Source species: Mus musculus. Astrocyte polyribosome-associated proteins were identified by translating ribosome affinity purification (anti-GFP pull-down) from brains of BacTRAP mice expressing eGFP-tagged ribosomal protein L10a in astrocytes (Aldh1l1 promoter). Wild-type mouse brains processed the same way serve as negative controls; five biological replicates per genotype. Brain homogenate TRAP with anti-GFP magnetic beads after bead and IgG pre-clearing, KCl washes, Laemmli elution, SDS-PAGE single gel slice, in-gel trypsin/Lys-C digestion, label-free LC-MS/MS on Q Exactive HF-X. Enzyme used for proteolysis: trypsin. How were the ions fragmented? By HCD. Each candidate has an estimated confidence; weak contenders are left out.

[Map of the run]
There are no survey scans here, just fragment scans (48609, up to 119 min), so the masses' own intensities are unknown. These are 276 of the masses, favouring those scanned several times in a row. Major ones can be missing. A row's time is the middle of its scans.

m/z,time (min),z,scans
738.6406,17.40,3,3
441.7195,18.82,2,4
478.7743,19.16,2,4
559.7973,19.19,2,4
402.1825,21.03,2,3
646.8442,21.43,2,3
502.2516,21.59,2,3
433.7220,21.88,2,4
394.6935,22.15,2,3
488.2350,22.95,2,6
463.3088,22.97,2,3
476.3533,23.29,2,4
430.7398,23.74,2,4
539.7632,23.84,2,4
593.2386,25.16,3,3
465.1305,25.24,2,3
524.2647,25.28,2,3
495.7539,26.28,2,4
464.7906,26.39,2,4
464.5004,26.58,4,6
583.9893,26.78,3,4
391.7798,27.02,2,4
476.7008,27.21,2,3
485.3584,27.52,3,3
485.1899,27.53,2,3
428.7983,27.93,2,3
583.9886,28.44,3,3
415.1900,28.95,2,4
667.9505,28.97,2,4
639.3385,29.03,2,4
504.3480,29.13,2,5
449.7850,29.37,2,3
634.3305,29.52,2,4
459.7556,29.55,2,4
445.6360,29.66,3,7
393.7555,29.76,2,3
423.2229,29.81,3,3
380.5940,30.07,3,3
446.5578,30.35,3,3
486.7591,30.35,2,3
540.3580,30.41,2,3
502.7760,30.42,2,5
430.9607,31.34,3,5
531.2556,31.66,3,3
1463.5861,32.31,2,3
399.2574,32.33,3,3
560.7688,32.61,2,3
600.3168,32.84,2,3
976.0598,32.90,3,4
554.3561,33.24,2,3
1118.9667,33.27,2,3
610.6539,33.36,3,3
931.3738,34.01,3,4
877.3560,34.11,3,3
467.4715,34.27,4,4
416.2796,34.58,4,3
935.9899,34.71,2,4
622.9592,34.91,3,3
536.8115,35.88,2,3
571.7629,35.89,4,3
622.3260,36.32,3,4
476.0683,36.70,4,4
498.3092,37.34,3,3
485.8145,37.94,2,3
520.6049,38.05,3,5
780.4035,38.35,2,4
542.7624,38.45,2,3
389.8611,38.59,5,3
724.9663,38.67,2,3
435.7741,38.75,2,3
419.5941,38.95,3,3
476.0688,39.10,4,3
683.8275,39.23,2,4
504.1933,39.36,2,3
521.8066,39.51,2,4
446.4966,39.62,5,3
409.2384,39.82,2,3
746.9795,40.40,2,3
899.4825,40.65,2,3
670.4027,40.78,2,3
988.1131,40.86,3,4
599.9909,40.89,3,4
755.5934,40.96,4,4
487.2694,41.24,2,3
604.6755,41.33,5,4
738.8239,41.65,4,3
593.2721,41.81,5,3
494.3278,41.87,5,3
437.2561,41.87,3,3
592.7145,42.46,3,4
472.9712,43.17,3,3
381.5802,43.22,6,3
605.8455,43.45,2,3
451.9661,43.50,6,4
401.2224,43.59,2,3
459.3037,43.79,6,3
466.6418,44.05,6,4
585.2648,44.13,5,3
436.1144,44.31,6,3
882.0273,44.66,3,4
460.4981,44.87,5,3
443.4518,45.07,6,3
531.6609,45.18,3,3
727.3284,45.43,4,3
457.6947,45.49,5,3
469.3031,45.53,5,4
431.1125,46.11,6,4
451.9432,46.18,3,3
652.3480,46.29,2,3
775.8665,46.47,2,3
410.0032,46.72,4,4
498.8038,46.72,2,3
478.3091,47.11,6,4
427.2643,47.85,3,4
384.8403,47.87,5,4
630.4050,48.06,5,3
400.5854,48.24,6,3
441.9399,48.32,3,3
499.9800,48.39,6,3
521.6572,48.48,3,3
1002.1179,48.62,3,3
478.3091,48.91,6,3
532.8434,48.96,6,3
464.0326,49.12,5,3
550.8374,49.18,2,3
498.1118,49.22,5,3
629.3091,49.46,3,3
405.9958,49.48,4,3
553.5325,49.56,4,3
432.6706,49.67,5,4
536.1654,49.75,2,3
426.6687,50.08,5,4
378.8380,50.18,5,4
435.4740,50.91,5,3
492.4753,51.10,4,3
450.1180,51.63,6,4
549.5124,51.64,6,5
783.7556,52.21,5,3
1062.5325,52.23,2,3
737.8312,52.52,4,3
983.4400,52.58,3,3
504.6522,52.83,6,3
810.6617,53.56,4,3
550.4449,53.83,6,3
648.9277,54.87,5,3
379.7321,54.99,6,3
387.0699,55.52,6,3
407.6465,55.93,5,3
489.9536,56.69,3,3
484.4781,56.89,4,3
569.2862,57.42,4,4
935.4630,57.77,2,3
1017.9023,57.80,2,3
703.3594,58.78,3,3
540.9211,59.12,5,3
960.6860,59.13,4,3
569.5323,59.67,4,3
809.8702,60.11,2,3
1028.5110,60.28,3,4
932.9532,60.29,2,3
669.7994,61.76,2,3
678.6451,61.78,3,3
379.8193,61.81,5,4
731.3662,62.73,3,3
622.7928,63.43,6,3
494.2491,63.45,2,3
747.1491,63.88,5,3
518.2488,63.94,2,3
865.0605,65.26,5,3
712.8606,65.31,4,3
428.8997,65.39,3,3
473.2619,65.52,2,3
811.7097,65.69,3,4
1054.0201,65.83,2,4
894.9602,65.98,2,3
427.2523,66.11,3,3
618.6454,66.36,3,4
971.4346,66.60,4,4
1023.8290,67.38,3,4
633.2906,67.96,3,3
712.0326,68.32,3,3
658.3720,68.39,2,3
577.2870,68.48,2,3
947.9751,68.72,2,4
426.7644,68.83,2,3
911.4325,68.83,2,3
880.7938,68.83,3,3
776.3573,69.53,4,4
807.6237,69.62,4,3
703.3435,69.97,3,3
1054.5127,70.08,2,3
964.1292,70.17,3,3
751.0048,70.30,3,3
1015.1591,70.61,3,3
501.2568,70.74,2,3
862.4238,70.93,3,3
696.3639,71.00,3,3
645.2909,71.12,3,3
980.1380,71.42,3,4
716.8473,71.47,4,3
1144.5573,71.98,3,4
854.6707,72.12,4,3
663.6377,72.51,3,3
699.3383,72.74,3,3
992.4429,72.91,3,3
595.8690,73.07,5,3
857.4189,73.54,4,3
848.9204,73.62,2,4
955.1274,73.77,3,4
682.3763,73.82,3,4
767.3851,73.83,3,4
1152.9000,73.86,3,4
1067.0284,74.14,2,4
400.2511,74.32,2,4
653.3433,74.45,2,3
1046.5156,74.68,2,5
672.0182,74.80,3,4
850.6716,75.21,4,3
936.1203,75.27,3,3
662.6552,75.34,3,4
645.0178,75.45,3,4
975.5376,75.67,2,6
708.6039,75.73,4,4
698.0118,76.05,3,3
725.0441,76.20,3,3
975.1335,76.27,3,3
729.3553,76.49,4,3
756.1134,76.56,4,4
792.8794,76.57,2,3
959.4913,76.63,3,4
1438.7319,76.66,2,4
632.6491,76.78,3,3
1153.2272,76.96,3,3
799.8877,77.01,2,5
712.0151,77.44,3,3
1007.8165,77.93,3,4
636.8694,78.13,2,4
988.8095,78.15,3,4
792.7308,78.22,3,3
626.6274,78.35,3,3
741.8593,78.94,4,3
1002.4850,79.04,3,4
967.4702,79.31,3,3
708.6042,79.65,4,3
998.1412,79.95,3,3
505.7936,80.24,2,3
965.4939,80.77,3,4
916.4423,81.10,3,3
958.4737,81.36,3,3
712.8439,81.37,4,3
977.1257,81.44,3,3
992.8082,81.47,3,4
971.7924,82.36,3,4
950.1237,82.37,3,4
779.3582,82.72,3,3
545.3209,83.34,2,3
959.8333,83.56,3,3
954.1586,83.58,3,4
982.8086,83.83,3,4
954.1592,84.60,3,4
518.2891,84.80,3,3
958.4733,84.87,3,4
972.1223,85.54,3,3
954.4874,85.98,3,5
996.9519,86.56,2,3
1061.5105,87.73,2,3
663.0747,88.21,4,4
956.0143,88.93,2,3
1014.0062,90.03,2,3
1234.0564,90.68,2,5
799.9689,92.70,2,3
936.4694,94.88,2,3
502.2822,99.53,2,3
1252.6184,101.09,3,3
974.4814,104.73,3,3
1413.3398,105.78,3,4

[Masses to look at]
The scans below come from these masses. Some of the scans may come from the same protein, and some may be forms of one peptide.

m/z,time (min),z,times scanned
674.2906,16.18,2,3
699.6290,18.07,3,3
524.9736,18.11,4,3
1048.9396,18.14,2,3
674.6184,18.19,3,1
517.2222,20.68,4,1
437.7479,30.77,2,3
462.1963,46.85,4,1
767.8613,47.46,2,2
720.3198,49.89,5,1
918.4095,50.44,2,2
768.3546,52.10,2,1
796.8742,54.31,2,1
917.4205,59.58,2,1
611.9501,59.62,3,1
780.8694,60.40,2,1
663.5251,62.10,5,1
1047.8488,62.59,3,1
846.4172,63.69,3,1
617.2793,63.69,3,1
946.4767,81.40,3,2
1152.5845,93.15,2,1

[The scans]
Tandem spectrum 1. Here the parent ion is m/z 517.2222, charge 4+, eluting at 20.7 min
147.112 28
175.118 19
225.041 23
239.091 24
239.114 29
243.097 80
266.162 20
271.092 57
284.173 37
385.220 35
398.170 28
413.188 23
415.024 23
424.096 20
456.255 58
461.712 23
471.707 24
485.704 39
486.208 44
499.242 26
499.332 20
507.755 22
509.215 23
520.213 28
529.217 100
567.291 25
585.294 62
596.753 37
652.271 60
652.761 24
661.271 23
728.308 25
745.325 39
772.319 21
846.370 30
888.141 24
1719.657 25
Putative peptide: (+26.02)-DEYERHNSYTC(+57.02)EATHK
Confidence: fairly high
Fragment annotation: 147.112 = y1 | 239.114 = int. TH | 243.097 = a2 | 266.162 = y2-H2O | 271.092 = b2 | 284.173 = y2 | 385.220 = y3 | 456.255 = y4 | 485.704 = b7^2 | 486.208 = b7^2 isotope | 520.213 = b8-H2O^2 | 529.217 = b8^2 | 567.291 = y5-H2O | 585.294 = y5 | 596.753 = y10-H2O^2 | 652.271 = b10-H2O^2 | 652.761 = b10-NH3^2 | 661.271 = b10^2 | 728.308 = y6-NH3 | 745.325 = y6 | 846.370 = y7

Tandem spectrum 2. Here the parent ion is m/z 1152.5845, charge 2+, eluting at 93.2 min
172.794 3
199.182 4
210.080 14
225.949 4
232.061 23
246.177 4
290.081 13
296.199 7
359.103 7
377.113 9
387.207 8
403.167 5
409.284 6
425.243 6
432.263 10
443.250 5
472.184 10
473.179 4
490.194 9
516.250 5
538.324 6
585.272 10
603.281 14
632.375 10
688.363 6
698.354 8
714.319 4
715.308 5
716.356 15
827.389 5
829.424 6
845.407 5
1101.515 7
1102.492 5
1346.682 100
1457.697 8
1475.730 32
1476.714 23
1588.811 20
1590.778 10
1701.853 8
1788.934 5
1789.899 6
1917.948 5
Putative peptide: LLC(+57.02)ESLLEP(+15.99)GC(+57.02)QLESLWIK
Confidence: very low
Competing matches: LLC(+57.02)ESLLEPGC(+57.02)QLESLW(+15.99)IK (very low)
Too few site-determining ions to place the modification firmly.
Fragment annotation, assuming the first: 199.182 = a2 | 290.081 = int. C(+57.02)E | 359.103 = int. C(+57.02)ES-H2O | 377.113 = int. C(+57.02)ES | 387.207 = b3 | 403.167 = int. LC(+57.02)E | 443.250 = int. ESLL | 516.250 = b4 | 585.272 = b5-H2O | 603.281 = b5 | 698.354 = b6-H2O | 716.356 = b6 | 1346.682 = y11 | 1457.697 = y12-H2O | 1475.730 = y12 | 1588.811 = y13 | 1788.934 = y15 | 1917.948 = y16

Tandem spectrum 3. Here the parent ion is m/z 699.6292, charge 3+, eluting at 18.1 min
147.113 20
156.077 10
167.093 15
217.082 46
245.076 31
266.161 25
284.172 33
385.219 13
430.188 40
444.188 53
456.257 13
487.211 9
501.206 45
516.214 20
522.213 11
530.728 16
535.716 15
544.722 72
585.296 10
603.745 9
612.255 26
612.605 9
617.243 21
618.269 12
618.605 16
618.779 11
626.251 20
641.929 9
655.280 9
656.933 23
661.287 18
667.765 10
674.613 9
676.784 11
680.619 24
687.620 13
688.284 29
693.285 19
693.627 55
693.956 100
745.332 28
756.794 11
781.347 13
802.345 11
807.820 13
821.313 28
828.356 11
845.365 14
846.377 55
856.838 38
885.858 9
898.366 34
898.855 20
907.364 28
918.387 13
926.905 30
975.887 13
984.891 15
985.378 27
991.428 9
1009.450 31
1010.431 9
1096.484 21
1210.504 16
Compared with scan 1, the neutral mass is about 31.01 Da heavier. Shared peaks include scan 1's y1, y2, y3, y4, y5, y6 and y7. Moved by the same mass, divided by the ion's charge: scan 1's b7^2 to 501.206, b8^2 to 544.722, b10^2 to 676.784.
Putative peptide: DEYERH(+57.02)NSYTC(+57.02)EATHK
Confidence: medium
Competing matches: DEYE(+57.02)RHNSYTC(+57.02)EATHK (very low)
Too few site-determining ions to place the modification firmly.
Fragment annotation, assuming the first: 147.113 = y1 | 217.082 = a2 | 245.076 = b2 | 266.161 = y2-H2O | 284.172 = y2 | 385.219 = y3 | 444.188 = b6^2 | 456.257 = y4 | 501.206 = b7^2 | 535.716 = b8-H2O^2 | 544.722 = b8^2 | 585.296 = y5 | 617.243 = b9-H2O^2 | 618.269 = y14^3 | 618.605 = y14^3 isotope | 626.251 = b9^2 | 661.287 = y15^3 | 667.765 = b10-H2O^2 | 676.784 = b10^2 | 693.285 = b5 | 693.627 = prec-H2O^3 | 693.956 = prec-NH3^3 | 745.332 = y6 | 756.794 = b11^2 | 821.313 = b12^2 | 828.356 = y7-H2O | 845.365 = y13^2 | 846.377 = y7 | 856.838 = b13^2 | 898.855 = b14-NH3^2 | 907.364 = b14^2 | 918.387 = y14-NH3^2 | 926.905 = y14^2 | 975.887 = b15^2 | 991.428 = y15^2 | 1009.450 = y8 | 1096.484 = y9 | 1210.504 = y10

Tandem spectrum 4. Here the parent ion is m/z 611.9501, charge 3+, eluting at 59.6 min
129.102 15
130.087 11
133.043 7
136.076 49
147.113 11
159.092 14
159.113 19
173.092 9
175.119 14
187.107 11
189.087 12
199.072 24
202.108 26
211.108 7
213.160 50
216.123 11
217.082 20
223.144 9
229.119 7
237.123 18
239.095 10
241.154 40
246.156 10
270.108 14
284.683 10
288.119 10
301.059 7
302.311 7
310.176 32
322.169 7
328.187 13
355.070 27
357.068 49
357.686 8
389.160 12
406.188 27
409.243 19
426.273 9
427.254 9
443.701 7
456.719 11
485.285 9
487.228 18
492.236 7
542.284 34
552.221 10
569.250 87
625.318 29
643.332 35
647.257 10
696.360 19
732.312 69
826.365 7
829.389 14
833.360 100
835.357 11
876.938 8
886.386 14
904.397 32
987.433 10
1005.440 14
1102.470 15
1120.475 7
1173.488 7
Putative peptide: (+26.02)-ITSVDTADTATYYC(+57.02)AR
Confidence: fairly high
Fragment annotation: 133.043 = immonium C(cam) | 136.076 = immonium Y | 159.113 = int. SV-CO | 173.092 = int. TA | 175.119 = y1 | 187.107 = int. SV | 189.087 = int. TS | 199.072 = int. DT-H2O | 213.160 = a2 | 217.082 = int. DT | 223.144 = b2-H2O | 241.154 = b2 | 246.156 = y2 | 270.108 = int. DTA-H2O | 288.119 = int. DTA | 310.176 = b3-H2O | 328.187 = b3 | 389.160 = y3-NH3 | 406.188 = y3 | 409.243 = b4-H2O | 427.254 = b4 | 443.701 = y7-H2O^2 | 542.284 = b5 | 552.221 = y4-NH3 | 569.250 = y4 | 625.318 = b6-H2O | 643.332 = b6 | 696.360 = b7-H2O | 732.312 = y5 | 829.389 = b8 | 833.360 = y6 | 886.386 = y7-H2O | 904.397 = y7 | 987.433 = y8-H2O | 1005.440 = y8 | 1102.470 = y9-H2O | 1120.475 = y9 | 1173.488 = y10-H2O

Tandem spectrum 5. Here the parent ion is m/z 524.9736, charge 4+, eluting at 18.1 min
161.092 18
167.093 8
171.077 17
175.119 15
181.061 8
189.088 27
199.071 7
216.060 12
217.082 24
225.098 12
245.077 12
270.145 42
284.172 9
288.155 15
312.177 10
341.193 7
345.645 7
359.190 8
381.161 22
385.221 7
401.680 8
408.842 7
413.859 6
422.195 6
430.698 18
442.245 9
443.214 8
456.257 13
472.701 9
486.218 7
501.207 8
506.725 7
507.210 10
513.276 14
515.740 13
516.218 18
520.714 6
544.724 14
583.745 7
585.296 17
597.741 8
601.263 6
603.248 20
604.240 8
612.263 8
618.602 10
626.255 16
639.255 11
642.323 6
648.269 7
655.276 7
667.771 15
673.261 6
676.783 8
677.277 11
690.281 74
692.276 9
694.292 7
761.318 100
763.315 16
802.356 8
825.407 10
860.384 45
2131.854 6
Compared with scan 1, the neutral mass is about 31.01 Da heavier. Recurring here: that scan's y2, y3 and y4.
Putative peptide: DEYERHNSYTC(+57.02)E(+57.02)ATHK
Confidence: low
Competing matches: DEYERHNSYTC(+57.02)EATH(+57.02)K (very low)
Too few site-determining ions to place the modification firmly.
Fragment annotation, assuming the first: 217.082 = a2 | 245.077 = b2 | 284.172 = y2 | 385.221 = y3 | 401.680 = y6^2 | 456.257 = y4 | 472.701 = b7^2 | 507.210 = b8-H2O^2 | 516.218 = b8^2 | 520.714 = prec-NH3^4 | 597.741 = b9^2 | 642.323 = y5 | 648.269 = b10^2 | 694.292 = y11-NH3^2 | 802.356 = y6

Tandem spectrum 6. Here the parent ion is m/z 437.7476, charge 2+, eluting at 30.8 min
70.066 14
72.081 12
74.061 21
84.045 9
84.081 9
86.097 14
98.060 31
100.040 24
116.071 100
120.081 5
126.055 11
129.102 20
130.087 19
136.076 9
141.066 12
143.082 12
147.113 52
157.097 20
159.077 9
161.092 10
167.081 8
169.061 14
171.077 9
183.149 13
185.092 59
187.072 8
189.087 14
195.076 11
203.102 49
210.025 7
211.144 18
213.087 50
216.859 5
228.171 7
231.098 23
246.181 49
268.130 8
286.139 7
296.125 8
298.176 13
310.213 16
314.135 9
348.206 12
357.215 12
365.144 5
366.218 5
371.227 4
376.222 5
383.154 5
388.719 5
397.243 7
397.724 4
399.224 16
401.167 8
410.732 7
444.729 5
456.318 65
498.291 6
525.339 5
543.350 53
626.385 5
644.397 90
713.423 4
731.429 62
Putative peptide: (+42.01)-TSTSPIVK
Confidence: fairly high
Fragment annotation: 70.066 = immonium P | 72.081 = immonium V | 74.061 = immonium T | 84.081 = immonium K-NH3 | 86.097 = immonium L/I | 116.071 = a1 | 129.102 = y1-H2O | 130.087 = y1-NH3 | 147.113 = y1 | 157.097 = int. SP-CO | 161.092 = int. ST-CO | 167.081 = int. SP-H2O | 171.077 = int. ST-H2O | 183.149 = int. PI-CO | 185.092 = int. SP | 189.087 = int. ST | 203.102 = a2 | 211.144 = int. PI | 213.087 = b2-H2O | 228.171 = y2-H2O | 231.098 = b2 | 246.181 = y2 | 268.130 = int. TSP-H2O | 286.139 = int. TSP | 298.176 = int. SPI | 310.213 = int. PIV | 314.135 = b3-H2O | 357.215 = y7-H2O^2 | 366.218 = y7^2 | 397.243 = int. SPIV | 399.224 = int. TSPI | 401.167 = b4-H2O | 456.318 = y4 | 525.339 = y5-H2O | 543.350 = y5 | 626.385 = y6-H2O | 644.397 = y6 | 713.423 = y7-H2O | 731.429 = y7

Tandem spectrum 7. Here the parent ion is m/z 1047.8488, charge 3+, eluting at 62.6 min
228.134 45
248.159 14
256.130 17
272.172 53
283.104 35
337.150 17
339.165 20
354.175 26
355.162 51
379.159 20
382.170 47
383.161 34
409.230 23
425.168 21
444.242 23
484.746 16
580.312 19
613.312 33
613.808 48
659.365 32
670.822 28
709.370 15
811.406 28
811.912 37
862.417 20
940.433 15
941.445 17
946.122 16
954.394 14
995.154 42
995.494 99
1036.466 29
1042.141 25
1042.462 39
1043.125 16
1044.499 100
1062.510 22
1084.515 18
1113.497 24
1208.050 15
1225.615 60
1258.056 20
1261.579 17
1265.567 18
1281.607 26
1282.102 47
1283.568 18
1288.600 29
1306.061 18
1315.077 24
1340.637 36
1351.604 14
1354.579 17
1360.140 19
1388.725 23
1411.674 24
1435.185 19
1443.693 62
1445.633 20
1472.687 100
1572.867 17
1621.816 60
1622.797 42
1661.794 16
Putative peptide: unknown

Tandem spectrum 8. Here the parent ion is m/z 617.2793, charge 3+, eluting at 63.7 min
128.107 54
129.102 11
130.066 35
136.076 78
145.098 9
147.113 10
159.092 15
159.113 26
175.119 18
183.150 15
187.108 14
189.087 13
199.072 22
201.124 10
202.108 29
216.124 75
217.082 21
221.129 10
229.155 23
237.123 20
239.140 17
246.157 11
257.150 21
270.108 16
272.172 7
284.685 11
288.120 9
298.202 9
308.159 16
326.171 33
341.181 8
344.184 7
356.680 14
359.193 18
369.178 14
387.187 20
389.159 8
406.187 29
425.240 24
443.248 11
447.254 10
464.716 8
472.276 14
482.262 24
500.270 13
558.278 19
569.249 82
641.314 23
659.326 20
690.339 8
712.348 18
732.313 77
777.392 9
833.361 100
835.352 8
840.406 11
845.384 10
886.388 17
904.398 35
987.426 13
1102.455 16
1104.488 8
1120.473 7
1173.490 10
Relative to scan 4, this peptide measures about 15.99 Da heavier. Shared peaks include scan 4's y1, y2, y3, y4, y5, y6, y7 and y9. Shifted by that mass: scan 4's b2 to 257.150, b4 to 443.248, b5 to 558.278, b6 to 659.326, b8 to 845.384.
Putative peptide: (+42.01)-ITSVDTADTATYYC(+57.02)AR
Confidence: fairly high
Fragment annotation: 128.107 = a1 | 136.076 = immonium Y | 159.113 = int. SV-CO | 175.119 = y1 | 187.108 = int. SV | 189.087 = int. TS | 199.072 = int. DT-H2O | 217.082 = int. DT | 229.155 = a2 | 239.140 = b2-H2O | 246.157 = y2 | 257.150 = b2 | 270.108 = int. DTA-H2O | 288.120 = int. DTA | 326.171 = b3-H2O | 344.184 = b3 | 387.187 = int. VDTA | 389.159 = y3-NH3 | 406.187 = y3 | 425.240 = b4-H2O | 443.248 = b4 | 558.278 = b5 | 569.249 = y4 | 641.314 = b6-H2O | 659.326 = b6 | 712.348 = b7-H2O | 732.313 = y5 | 833.361 = y6 | 845.384 = b8 | 886.388 = y7-H2O | 904.398 = y7 | 1102.455 = y9-H2O | 1120.473 = y9 | 1173.490 = y10-H2O

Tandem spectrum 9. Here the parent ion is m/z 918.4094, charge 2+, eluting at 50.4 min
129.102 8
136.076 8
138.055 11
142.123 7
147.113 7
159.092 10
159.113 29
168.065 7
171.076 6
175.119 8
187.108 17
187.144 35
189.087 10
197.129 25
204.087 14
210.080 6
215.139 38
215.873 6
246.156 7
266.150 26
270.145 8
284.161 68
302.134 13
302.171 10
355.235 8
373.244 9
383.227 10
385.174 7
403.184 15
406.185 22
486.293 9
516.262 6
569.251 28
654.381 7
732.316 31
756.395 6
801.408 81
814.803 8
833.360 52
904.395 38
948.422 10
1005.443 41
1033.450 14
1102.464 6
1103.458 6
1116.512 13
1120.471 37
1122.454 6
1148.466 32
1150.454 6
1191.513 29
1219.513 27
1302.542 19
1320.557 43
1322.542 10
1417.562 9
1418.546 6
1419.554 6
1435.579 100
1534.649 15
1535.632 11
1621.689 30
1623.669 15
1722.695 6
Compared with scan 4, this peptide measures about 1.98 Da heavier. Recurring here: that scan's y2, y3, y4, y5, y6, y7, y8 and y9.
Putative peptide: ITSVDT(+27.99)ADTATYYC(+57.02)AR
Confidence: fairly high
Fragment annotation: 136.076 = immonium Y | 159.113 = int. SV-CO | 171.076 = int. TS-H2O | 175.119 = y1 | 187.108 = int. SV | 187.144 = a2 | 189.087 = int. TS | 197.129 = b2-H2O | 215.139 = b2 | 246.156 = y2 | 284.161 = b3-H2O | 302.134 = int. SVD | 302.171 = b3 | 383.227 = b4-H2O | 403.184 = int. TSVD | 406.185 = y3 | 516.262 = b5 | 569.251 = y4 | 732.316 = y5 | 833.360 = y6 | 904.395 = y7 | 1005.443 = y8 | 1102.464 = y9-H2O | 1103.458 = y9-NH3 | 1120.471 = y9 | 1191.513 = y10 | 1302.542 = y11-H2O | 1320.557 = y11 | 1417.562 = y12-H2O | 1418.546 = y12-NH3 | 1419.554 = y12-NH3 isotope | 1435.579 = y12 | 1534.649 = y13 | 1621.689 = y14

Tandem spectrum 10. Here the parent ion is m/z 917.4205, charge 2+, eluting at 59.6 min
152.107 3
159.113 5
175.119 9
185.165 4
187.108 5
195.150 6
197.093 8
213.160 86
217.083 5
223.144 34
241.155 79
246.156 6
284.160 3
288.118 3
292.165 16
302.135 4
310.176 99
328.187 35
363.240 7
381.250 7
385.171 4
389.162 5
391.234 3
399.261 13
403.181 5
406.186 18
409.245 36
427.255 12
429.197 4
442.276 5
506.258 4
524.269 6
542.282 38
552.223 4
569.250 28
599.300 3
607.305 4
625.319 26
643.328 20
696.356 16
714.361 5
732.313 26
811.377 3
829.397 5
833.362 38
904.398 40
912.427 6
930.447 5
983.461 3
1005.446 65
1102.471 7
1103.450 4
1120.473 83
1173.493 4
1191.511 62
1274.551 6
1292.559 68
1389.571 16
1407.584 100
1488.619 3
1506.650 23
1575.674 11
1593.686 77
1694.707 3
Same neutral mass as scan 4, in a different charge state and at about the same time. Shared peaks include scan 4's y2, y3, y4, y5, y6, y7, y8 and y9.
Putative peptide: (+26.02)-ITSVDTADTATYYC(+57.02)AR
Confidence: fairly high
Fragment annotation: 159.113 = int. SV-CO | 175.119 = y1 | 187.108 = int. SV | 213.160 = a2 | 217.083 = int. DT | 223.144 = b2-H2O | 241.155 = b2 | 246.156 = y2 | 288.118 = int. DTA | 302.135 = int. SVD | 310.176 = b3-H2O | 328.187 = b3 | 389.162 = y3-NH3 | 399.261 = a4 | 403.181 = int. TSVD | 406.186 = y3 | 409.245 = b4-H2O | 427.255 = b4 | 524.269 = b5-H2O | 542.282 = b5 | 552.223 = y4-NH3 | 569.250 = y4 | 625.319 = b6-H2O | 643.328 = b6 | 696.356 = b7-H2O | 714.361 = b7 | 732.313 = y5 | 811.377 = b8-H2O | 829.397 = b8 | 833.362 = y6 | 904.398 = y7 | 912.427 = b9-H2O | 930.447 = b9 | 983.461 = b10-H2O | 1005.446 = y8 | 1102.471 = y9-H2O | 1103.450 = y9-NH3 | 1120.473 = y9 | 1173.493 = y10-H2O | 1191.511 = y10 | 1274.551 = y11-H2O | 1292.559 = y11 | 1389.571 = y12-H2O | 1407.584 = y12 | 1506.650 = y13 | 1575.674 = y14-H2O | 1593.686 = y14

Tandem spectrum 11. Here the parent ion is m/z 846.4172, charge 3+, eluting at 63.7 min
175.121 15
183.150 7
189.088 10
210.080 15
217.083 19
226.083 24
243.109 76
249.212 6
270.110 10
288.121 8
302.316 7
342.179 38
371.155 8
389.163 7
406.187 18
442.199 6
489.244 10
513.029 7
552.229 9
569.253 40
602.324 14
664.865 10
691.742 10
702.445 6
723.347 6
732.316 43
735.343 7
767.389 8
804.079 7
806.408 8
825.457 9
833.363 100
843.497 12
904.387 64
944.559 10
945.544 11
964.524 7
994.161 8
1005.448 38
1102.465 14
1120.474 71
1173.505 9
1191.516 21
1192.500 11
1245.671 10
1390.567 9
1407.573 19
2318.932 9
Against scan 8, this peptide measures about 687.41 Da heavier. The peaks in common include that scan's y1, y3, y4, y5, y6, y7 and y9. Shifted by that mass: that scan's b2 to 944.559 (b8 here), b5 to 1245.671 (b11 here).
Putative peptide: NQVFLKITSVDTADTATYYC(+57.02)AR
Confidence: high
Fragment annotation: 175.121 = y1 | 189.088 = int. TS | 217.083 = int. DT | 226.083 = b2-NH3 | 243.109 = b2 | 270.110 = int. DTA-H2O | 288.121 = int. DTA | 342.179 = b3 | 389.163 = y3-NH3 | 406.187 = y3 | 489.244 = b4 | 552.229 = y4-NH3 | 569.253 = y4 | 602.324 = b5 | 664.865 = b12-H2O^2 | 732.316 = y5 | 833.363 = y6 | 843.497 = b7 | 904.387 = y7 | 944.559 = b8 | 1005.448 = y8 | 1102.465 = y9-H2O | 1120.474 = y9 | 1173.505 = y10-H2O | 1191.516 = y10 | 1245.671 = b11 | 1390.567 = y12-NH3 | 1407.573 = y12

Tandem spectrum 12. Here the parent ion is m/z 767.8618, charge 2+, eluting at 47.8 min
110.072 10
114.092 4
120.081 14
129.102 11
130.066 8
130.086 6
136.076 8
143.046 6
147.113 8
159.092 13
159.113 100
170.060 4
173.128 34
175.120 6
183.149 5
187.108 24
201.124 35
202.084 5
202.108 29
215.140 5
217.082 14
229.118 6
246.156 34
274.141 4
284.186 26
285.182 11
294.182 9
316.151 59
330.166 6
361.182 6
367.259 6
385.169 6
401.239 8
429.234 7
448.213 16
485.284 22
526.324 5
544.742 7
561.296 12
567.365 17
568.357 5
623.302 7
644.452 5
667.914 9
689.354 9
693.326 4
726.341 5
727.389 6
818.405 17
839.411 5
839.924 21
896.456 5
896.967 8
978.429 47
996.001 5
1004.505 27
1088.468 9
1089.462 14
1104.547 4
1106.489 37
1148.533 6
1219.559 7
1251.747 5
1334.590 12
Putative peptide: SLDIQC(+57.02)EQLSDAR
Confidence: high
Fragment annotation: 173.128 = a2 | 175.120 = y1 | 201.124 = b2 | 229.118 = int. LD | 246.156 = y2 | 316.151 = b3 | 361.182 = y3 | 401.239 = a4 | 429.234 = b4 | 448.213 = y4 | 544.742 = y9-H2O^2 | 561.296 = y5 | 689.354 = y6 | 818.405 = y7 | 978.429 = y8 | 1088.468 = y9-H2O | 1089.462 = y9-NH3 | 1106.489 = y9 | 1219.559 = y10 | 1334.590 = y11

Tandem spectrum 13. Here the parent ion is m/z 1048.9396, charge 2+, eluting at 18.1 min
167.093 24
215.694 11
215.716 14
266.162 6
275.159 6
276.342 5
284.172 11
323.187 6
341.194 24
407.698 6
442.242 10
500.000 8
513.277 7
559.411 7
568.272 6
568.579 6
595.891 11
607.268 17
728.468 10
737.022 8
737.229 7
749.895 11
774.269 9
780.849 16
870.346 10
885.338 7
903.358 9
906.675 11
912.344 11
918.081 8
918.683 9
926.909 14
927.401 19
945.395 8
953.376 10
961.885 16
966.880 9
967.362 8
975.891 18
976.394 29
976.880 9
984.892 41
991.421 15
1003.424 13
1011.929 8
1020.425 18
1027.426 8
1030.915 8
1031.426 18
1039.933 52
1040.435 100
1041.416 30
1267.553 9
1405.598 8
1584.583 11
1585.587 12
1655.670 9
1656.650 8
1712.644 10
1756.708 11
Putative peptide: DEYERHNSYTC(+57.02)EATH(+57.02)K
Confidence: fairly high
Fragment annotation: 341.194 = y2 | 442.242 = y3 | 513.277 = y4 | 780.849 = y12^2 | 870.346 = b14-NH3^2 | 926.909 = y14^2 | 966.880 = b15-H2O^2 | 967.362 = b15-NH3^2 | 975.891 = b15^2 | 976.394 = b15^2 isotope | 991.421 = y15^2 | 1003.424 = a8 | 1031.426 = b8 | 1039.933 = prec-H2O^2 | 1040.435 = prec-NH3^2 | 1267.553 = y10 | 1584.583 = b12 | 1585.587 = b12 isotope | 1655.670 = b13 | 1756.708 = b14

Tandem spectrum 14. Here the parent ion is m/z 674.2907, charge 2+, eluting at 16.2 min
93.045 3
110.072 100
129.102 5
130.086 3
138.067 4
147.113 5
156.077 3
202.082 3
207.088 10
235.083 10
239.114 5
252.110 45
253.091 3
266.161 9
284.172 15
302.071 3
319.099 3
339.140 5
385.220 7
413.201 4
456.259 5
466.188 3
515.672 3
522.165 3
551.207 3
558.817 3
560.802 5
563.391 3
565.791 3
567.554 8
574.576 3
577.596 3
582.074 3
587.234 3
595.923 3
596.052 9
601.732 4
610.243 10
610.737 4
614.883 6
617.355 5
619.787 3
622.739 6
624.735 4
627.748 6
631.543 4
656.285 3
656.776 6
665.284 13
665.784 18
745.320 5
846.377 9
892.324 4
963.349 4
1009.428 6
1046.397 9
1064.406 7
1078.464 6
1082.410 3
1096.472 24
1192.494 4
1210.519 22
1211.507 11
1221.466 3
Relative to scan 1, the neutral mass is about 718.29 Da lighter. Recurring here: scan 1's y1, y2, y3, y4, y6 and y7.
Putative peptide: HNSYTC(+57.02)EATHK
Confidence: high
Fragment annotation: 110.072 = immonium H | 129.102 = y1-H2O | 130.086 = y1-NH3 | 147.113 = y1 | 202.082 = int. NS | 235.083 = b2-NH3 | 239.114 = int. TH | 252.110 = b2 | 266.161 = y2-H2O | 284.172 = y2 | 339.140 = b3 | 385.220 = y3 | 456.259 = y4 | 665.284 = prec-H2O^2 | 665.784 = prec-NH3^2 | 745.320 = y6 | 846.377 = y7 | 892.324 = b7 | 963.349 = b8 | 1009.428 = y8 | 1046.397 = b9-H2O | 1064.406 = b9 | 1078.464 = y9-H2O | 1096.472 = y9 | 1192.494 = y10-H2O | 1210.519 = y10

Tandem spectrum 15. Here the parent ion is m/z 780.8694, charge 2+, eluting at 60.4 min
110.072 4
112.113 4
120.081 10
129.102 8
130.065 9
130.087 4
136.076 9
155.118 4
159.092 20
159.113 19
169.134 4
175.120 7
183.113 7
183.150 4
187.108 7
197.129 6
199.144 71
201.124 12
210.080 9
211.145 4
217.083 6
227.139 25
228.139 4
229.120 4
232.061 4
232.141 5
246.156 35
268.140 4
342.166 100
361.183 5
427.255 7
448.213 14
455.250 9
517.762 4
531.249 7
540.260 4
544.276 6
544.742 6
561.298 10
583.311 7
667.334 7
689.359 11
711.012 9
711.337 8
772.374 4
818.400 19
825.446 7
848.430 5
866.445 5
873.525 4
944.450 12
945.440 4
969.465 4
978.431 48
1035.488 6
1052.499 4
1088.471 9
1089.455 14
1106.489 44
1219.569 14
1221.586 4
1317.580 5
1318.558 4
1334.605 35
Relative to scan 12, this peptide measures about 26.02 Da heavier. Recurring here: scan 12's y4, y5, y6, y7, y8, y9, y10 and y11. Shifted by that mass: that scan's b2 to 227.139, b3 to 342.166, b4 to 455.250.
Putative peptide: (+26.02)-SLDIQC(+57.02)EQLSDAR
Confidence: medium
Fragment annotation: 175.120 = y1 | 183.113 = int. LS-H2O | 199.144 = a2 | 201.124 = int. LS | 227.139 = b2 | 229.120 = int. LD | 246.156 = y2 | 342.166 = b3 | 361.183 = y3 | 427.255 = a4 | 448.213 = y4 | 455.250 = b4 | 544.276 = y5-NH3 | 544.742 = y9-H2O^2 | 561.298 = y5 | 583.311 = b5 | 689.359 = y6 | 818.400 = y7 | 978.431 = y8 | 1088.471 = y9-H2O | 1089.455 = y9-NH3 | 1106.489 = y9 | 1219.569 = y10 | 1317.580 = y11-NH3 | 1334.605 = y11

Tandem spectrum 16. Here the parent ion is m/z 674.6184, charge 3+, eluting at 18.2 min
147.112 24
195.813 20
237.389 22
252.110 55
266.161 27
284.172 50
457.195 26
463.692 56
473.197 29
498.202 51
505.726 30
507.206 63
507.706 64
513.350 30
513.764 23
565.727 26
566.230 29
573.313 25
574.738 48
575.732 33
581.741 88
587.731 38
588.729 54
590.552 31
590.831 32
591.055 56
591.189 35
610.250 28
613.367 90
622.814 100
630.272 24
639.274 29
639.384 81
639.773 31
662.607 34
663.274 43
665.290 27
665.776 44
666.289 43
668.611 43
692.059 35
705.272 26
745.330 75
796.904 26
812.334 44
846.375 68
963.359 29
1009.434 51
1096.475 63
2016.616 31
Putative peptide: D(-18.01)EYERHNSYTC(+57.02)EATHK
Confidence: very low
Competing matches: DE(-18.01)YERHNSYTC(+57.02)EATHK (very low); DEYE(-18.01)RHNSYTC(+57.02)EATHK (very low)
Too few site-determining ions to place the modification firmly.
Fragment annotation, assuming the first: 147.112 = y1 | 266.161 = y2-H2O | 284.172 = y2 | 463.692 = b7^2 | 498.202 = b8-H2O^2 | 507.206 = b8^2 | 507.706 = b8^2 isotope | 665.290 = y11-H2O^2 | 665.776 = y11-NH3^2 | 668.611 = prec-H2O^3 | 745.330 = y6 | 812.334 = b6 | 846.375 = y7 | 1009.434 = y8 | 1096.475 = y9

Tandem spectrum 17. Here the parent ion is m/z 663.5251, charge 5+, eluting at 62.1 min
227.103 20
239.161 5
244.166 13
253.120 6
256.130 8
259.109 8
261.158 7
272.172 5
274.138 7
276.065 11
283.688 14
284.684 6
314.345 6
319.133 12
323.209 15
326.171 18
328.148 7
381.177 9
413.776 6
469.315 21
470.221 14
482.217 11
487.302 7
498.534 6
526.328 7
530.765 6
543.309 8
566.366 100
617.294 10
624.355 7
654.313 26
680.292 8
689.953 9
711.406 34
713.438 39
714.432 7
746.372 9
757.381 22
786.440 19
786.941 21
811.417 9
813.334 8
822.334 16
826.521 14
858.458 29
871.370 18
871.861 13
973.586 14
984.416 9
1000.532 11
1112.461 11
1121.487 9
Putative peptide: ESKYGPPC(+57.02)PPC(+57.02)PAPEFEGGPSVFLFPPKPK
Confidence: low
Fragment annotation: 244.166 = y2 | 283.688 = y5^2 | 323.209 = int. PPK | 328.148 = b3-NH3 | 469.315 = y4 | 487.302 = y8^2 | 566.366 = y5 | 713.438 = y6 | 826.521 = y7 | 973.586 = y8 | 1121.487 = b21^2

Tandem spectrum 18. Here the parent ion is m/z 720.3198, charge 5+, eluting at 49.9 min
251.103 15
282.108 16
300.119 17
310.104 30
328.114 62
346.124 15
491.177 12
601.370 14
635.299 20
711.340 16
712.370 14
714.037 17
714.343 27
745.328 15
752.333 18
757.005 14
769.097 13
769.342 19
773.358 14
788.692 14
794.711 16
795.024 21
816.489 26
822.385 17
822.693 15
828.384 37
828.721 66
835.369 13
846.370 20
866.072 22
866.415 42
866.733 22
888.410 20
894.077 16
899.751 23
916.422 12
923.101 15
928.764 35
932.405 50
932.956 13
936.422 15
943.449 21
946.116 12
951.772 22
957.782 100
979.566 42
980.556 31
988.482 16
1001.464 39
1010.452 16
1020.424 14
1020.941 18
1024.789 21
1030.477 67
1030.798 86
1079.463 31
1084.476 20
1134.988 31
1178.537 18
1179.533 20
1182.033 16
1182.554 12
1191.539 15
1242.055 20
Putative peptide: (+42.01)-DSTYSMSSTLTLTKDEYERHNSYTC(+57.02)EATHK
Confidence: low
Fragment annotation: 251.103 = int. YS | 328.114 = b3-H2O | 346.124 = b3 | 491.177 = b4-H2O | 745.328 = y6 | 752.333 = y12^2 | 757.005 = y18^3 | 794.711 = y19^3 | 828.384 = y20^3 | 828.721 = y20^3 isotope | 846.370 = y7 | 866.072 = y21^3 | 899.751 = y22^3 | 928.764 = y23^3 | 951.772 = b24^3 | 957.782 = y24^3 | 1001.464 = y25^3 | 1020.424 = y16^2 | 1030.477 = y26^3 | 1079.463 = y9-NH3 | 1084.476 = y17^2 | 1134.988 = y18^2 | 1182.554 = y19-H2O^2 | 1191.539 = y19^2 | 1242.055 = y20^2

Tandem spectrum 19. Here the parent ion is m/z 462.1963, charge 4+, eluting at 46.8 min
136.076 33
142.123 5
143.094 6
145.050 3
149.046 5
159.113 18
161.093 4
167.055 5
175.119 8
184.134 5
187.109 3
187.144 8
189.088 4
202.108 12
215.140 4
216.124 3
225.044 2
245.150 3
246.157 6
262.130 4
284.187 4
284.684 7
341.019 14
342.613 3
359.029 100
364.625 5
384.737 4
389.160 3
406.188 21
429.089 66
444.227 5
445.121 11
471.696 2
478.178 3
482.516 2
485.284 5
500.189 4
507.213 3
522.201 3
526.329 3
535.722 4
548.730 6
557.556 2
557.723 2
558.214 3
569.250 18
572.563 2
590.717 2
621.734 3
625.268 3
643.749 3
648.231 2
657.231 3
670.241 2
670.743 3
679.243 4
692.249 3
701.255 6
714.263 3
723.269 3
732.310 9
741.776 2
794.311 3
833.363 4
Against scan 8, the neutral mass is about 4.06 Da lighter. Recurring here: scan 8's y1, y2, y3, y4, y5 and y6.
Putative peptide: ITSVDTADTATYYC(+57.02)AR, carrying a calcium ion in place of two protons (+37.947 Da) at an undetermined site
Confidence: fairly high
Fragment annotation: 136.076 = immonium Y | 175.119 = y1 | 187.144 = a2 | 215.140 = b2 | 246.157 = y2 | 389.160 = y3-NH3 | 406.188 = y3 | 569.250 = y4 | 714.263 = y12-H2O^2 | 723.269 = y12^2 | 732.310 = y5 | 833.363 = y6

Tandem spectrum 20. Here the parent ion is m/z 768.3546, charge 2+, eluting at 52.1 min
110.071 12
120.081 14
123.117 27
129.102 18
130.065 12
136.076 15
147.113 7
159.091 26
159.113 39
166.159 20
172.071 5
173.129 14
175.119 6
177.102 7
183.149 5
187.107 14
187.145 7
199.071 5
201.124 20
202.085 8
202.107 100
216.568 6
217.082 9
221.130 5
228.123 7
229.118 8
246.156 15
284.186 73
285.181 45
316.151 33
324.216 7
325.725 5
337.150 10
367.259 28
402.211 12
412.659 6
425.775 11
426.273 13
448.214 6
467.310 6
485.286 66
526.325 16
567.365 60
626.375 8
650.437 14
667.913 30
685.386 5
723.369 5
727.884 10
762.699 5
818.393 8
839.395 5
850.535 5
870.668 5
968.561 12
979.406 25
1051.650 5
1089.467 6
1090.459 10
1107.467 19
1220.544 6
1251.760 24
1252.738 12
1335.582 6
Compared with scan 12, the neutral mass is about 0.99 Da heavier. Recurring here: that scan's b2, b3, y1, y2 and y4. Shifted by that mass: that scan's y8 to 979.406, y9 to 1107.467, y10 to 1220.544, y11 to 1335.582.
Putative peptide: SLDIQC(+57.02)EQ(+0.98)LSDAR
Confidence: medium
Competing matches: SLDIQ(+0.98)C(+57.02)EQLSDAR (very low)
Too few site-determining ions to place the modification firmly.
Fragment annotation, assuming the first: 173.129 = a2 | 175.119 = y1 | 201.124 = b2 | 246.156 = y2 | 316.151 = b3 | 448.214 = y4 | 979.406 = y8 | 1089.467 = y9-H2O | 1090.459 = y9-NH3 | 1107.467 = y9 | 1220.544 = y10 | 1335.582 = y11

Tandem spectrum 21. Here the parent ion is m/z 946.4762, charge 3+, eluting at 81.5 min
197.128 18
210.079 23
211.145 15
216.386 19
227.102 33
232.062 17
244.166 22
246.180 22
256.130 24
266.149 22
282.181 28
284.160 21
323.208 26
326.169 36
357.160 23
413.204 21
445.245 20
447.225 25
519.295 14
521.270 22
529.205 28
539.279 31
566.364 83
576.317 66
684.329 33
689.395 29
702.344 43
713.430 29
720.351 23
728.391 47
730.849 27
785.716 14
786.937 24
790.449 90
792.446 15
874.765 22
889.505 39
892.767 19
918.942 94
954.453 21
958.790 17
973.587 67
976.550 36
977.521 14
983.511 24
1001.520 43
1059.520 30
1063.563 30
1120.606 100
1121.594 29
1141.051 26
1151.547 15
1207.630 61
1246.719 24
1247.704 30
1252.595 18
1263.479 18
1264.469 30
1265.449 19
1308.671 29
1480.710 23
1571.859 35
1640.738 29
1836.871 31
Putative peptide: TTAPSVYPLAPVC(+57.02)GDTSGSSVTLGC(+57.02)LVK
Confidence: medium
Fragment annotation: 197.128 = int. PV | 246.180 = y2 | 256.130 = b3-H2O | 266.149 = int. PSV-H2O | 282.181 = int. PLA | 284.160 = int. PSV | 445.245 = int. YPLA | 519.295 = y4 | 529.205 = int. PVC(+57.02)GD | 539.279 = b6-H2O | 576.317 = y5 | 689.395 = y6 | 702.344 = b7-H2O | 720.351 = b7 | 790.449 = y7 | 889.505 = y8 | 918.942 = y18^2 | 954.453 = y19^2 | 976.550 = y9 | 983.511 = b10-H2O | 1001.520 = b10 | 1059.520 = y21^2 | 1063.563 = y10 | 1120.606 = y11 | 1141.051 = y22^2 | 1207.630 = y12 | 1308.671 = y13 | 1480.710 = y15 | 1640.738 = y16 | 1836.871 = y18

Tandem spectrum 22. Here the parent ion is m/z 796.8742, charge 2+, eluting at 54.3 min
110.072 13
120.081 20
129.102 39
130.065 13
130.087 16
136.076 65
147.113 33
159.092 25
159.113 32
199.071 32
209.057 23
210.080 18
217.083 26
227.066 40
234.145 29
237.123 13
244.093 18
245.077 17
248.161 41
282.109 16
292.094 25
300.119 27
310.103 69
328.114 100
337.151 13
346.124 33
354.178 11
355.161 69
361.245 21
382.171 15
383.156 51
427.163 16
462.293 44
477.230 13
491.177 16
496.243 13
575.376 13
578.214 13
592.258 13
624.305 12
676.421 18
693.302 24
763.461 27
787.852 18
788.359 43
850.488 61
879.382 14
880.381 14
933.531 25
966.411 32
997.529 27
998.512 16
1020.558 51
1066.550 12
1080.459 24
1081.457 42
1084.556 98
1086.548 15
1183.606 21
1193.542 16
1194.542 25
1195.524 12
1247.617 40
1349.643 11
Putative peptide: (+42.01)-DSTYSM(+15.99)SSTLTLTK
Confidence: fairly high
Fragment annotation: 129.102 = y1-H2O | 130.087 = y1-NH3 | 136.076 = immonium Y | 147.113 = y1 | 217.083 = a2 | 227.066 = b2-H2O | 245.077 = b2 | 248.161 = y2 | 328.114 = b3-H2O | 346.124 = b3 | 361.245 = y3 | 462.293 = y4 | 491.177 = b4-H2O | 575.376 = y5 | 578.214 = b5-H2O | 676.421 = y6 | 763.461 = y7 | 788.359 = prec-NH3^2 | 850.488 = y8 | 933.531 = y9-CH4SO | 997.529 = y9 | 1020.558 = y10-CH4SO | 1066.550 = y10-H2O | 1084.556 = y10 | 1247.617 = y11

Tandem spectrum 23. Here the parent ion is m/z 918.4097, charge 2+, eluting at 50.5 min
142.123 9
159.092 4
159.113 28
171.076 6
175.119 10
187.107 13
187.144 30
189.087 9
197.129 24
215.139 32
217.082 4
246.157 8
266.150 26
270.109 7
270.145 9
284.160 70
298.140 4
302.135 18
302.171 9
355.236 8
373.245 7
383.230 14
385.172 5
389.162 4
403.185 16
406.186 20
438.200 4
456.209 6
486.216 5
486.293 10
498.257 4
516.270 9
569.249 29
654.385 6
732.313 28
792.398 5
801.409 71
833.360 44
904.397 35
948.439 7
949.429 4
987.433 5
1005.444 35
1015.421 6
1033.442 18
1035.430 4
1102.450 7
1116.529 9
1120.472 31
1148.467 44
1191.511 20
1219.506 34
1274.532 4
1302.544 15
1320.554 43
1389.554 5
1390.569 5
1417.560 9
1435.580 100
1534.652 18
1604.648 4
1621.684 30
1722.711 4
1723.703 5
The same precursor as scan 9 and at about the same time. The peaks in common include that scan's y7, y8, y9, y10, y11, y12, y13 and y14.
Putative peptide: ITSVDT(+27.99)ADTATYYC(+57.02)AR
Confidence: medium
Competing matches: ITSVDTADT(+27.99)ATYYC(+57.02)AR (very low)
Too few site-determining ions to place the modification firmly.
Fragment annotation, assuming the first: 159.113 = int. SV-CO | 171.076 = int. TS-H2O | 175.119 = y1 | 187.107 = int. SV | 187.144 = a2 | 189.087 = int. TS | 197.129 = b2-H2O | 215.139 = b2 | 217.082 = int. DT | 246.157 = y2 | 284.160 = b3-H2O | 302.135 = int. SVD | 302.171 = b3 | 383.230 = b4-H2O | 389.162 = y3-NH3 | 403.185 = int. TSVD | 406.186 = y3 | 498.257 = b5-H2O | 516.270 = b5 | 569.249 = y4 | 732.313 = y5 | 833.360 = y6 | 904.397 = y7 | 987.433 = y8-H2O | 1005.444 = y8 | 1102.450 = y9-H2O | 1120.472 = y9 | 1191.511 = y10 | 1302.544 = y11-H2O | 1320.554 = y11 | 1417.560 = y12-H2O | 1435.580 = y12 | 1534.652 = y13 | 1604.648 = y14-NH3 | 1621.684 = y14 | 1722.711 = y15 | 1723.703 = y15 isotope

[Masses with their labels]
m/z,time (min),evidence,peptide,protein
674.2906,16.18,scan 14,HNSYTC(+57.02)EATHK,Igkc
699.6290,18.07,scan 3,DEYERH(+57.02)NSYTC(+57.02)EATHK (site uncertain),Igkc
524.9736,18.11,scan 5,DEYERHNSYTC(+57.02)E(+57.02)ATHK (uncertain),"Igkc, if the peptide is right"
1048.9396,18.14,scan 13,DEYERHNSYTC(+57.02)EATH(+57.02)K,Igkc
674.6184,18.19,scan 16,D(-18.01)EYERHNSYTC(+57.02)EATHK (only a guess),"Igkc, if the peptide is right"
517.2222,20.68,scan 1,(+26.02)-DEYERHNSYTC(+57.02)EATHK,Igkc
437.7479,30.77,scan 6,(+42.01)-TSTSPIVK,Igkc
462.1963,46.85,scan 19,ITSVDTADTATYYC(+57.02)AR with a calcium ion in place of two protons (+37.947 Da) (unlocalised),Ighv8-12
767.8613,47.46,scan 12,SLDIQC(+57.02)EQLSDAR,Rnh1
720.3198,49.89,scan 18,(+42.01)-DSTYSMSSTLTLTKDEYERHNSYTC(+57.02)EATHK (uncertain),"Igkc, if the peptide is right"
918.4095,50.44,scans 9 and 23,ITSVDT(+27.99)ADTATYYC(+57.02)AR,Ighv8-12
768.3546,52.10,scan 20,SLDIQC(+57.02)EQ(+0.98)LSDAR (site uncertain),Rnh1
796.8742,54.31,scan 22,(+42.01)-DSTYSM(+15.99)SSTLTLTK,Igkc
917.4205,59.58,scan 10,(+26.02)-ITSVDTADTATYYC(+57.02)AR,Ighv8-12
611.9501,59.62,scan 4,(+26.02)-ITSVDTADTATYYC(+57.02)AR,Ighv8-12
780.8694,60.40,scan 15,(+26.02)-SLDIQC(+57.02)EQLSDAR (uncertain),"Rnh1, if the peptide is right"
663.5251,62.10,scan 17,ESKYGPPC(+57.02)PPC(+57.02)PAPEFEGGPSVFLFPPKPK (uncertain),"Anti-dectin-1 15E2 heavy chain (A0A097PUH2), if the peptide is right"
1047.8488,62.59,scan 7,no label,-
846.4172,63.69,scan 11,NQVFLKITSVDTADTATYYC(+57.02)AR,Ighv8-12
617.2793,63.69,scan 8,(+42.01)-ITSVDTADTATYYC(+57.02)AR,Ighv8-12
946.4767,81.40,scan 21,TTAPSVYPLAPVC(+57.02)GDTSGSSVTLGC(+57.02)LVK (uncertain),-
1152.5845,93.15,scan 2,LLC(+57.02)ESLLEP(+15.99)GC(+57.02)QLESLWIK (only a guess),"Rnh1, if the peptide is right"

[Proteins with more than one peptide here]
- Scans 1, 3, 6, 13, 14 and 22: 4 peptides of Immunoglobulin kappa constant (Igkc, P01837). These scans cover residues 63-100 of its 107 residues. Scans 5, 16 and 18 may belong here too.
- Scans 4, 8, 9, 10, 11, 19 and 23: 2 peptides of Immunoglobulin heavy variable V8-12 (Ighv8-12, A0A0G2JDE1). These scans cover residues 97-118 of its 119 residues.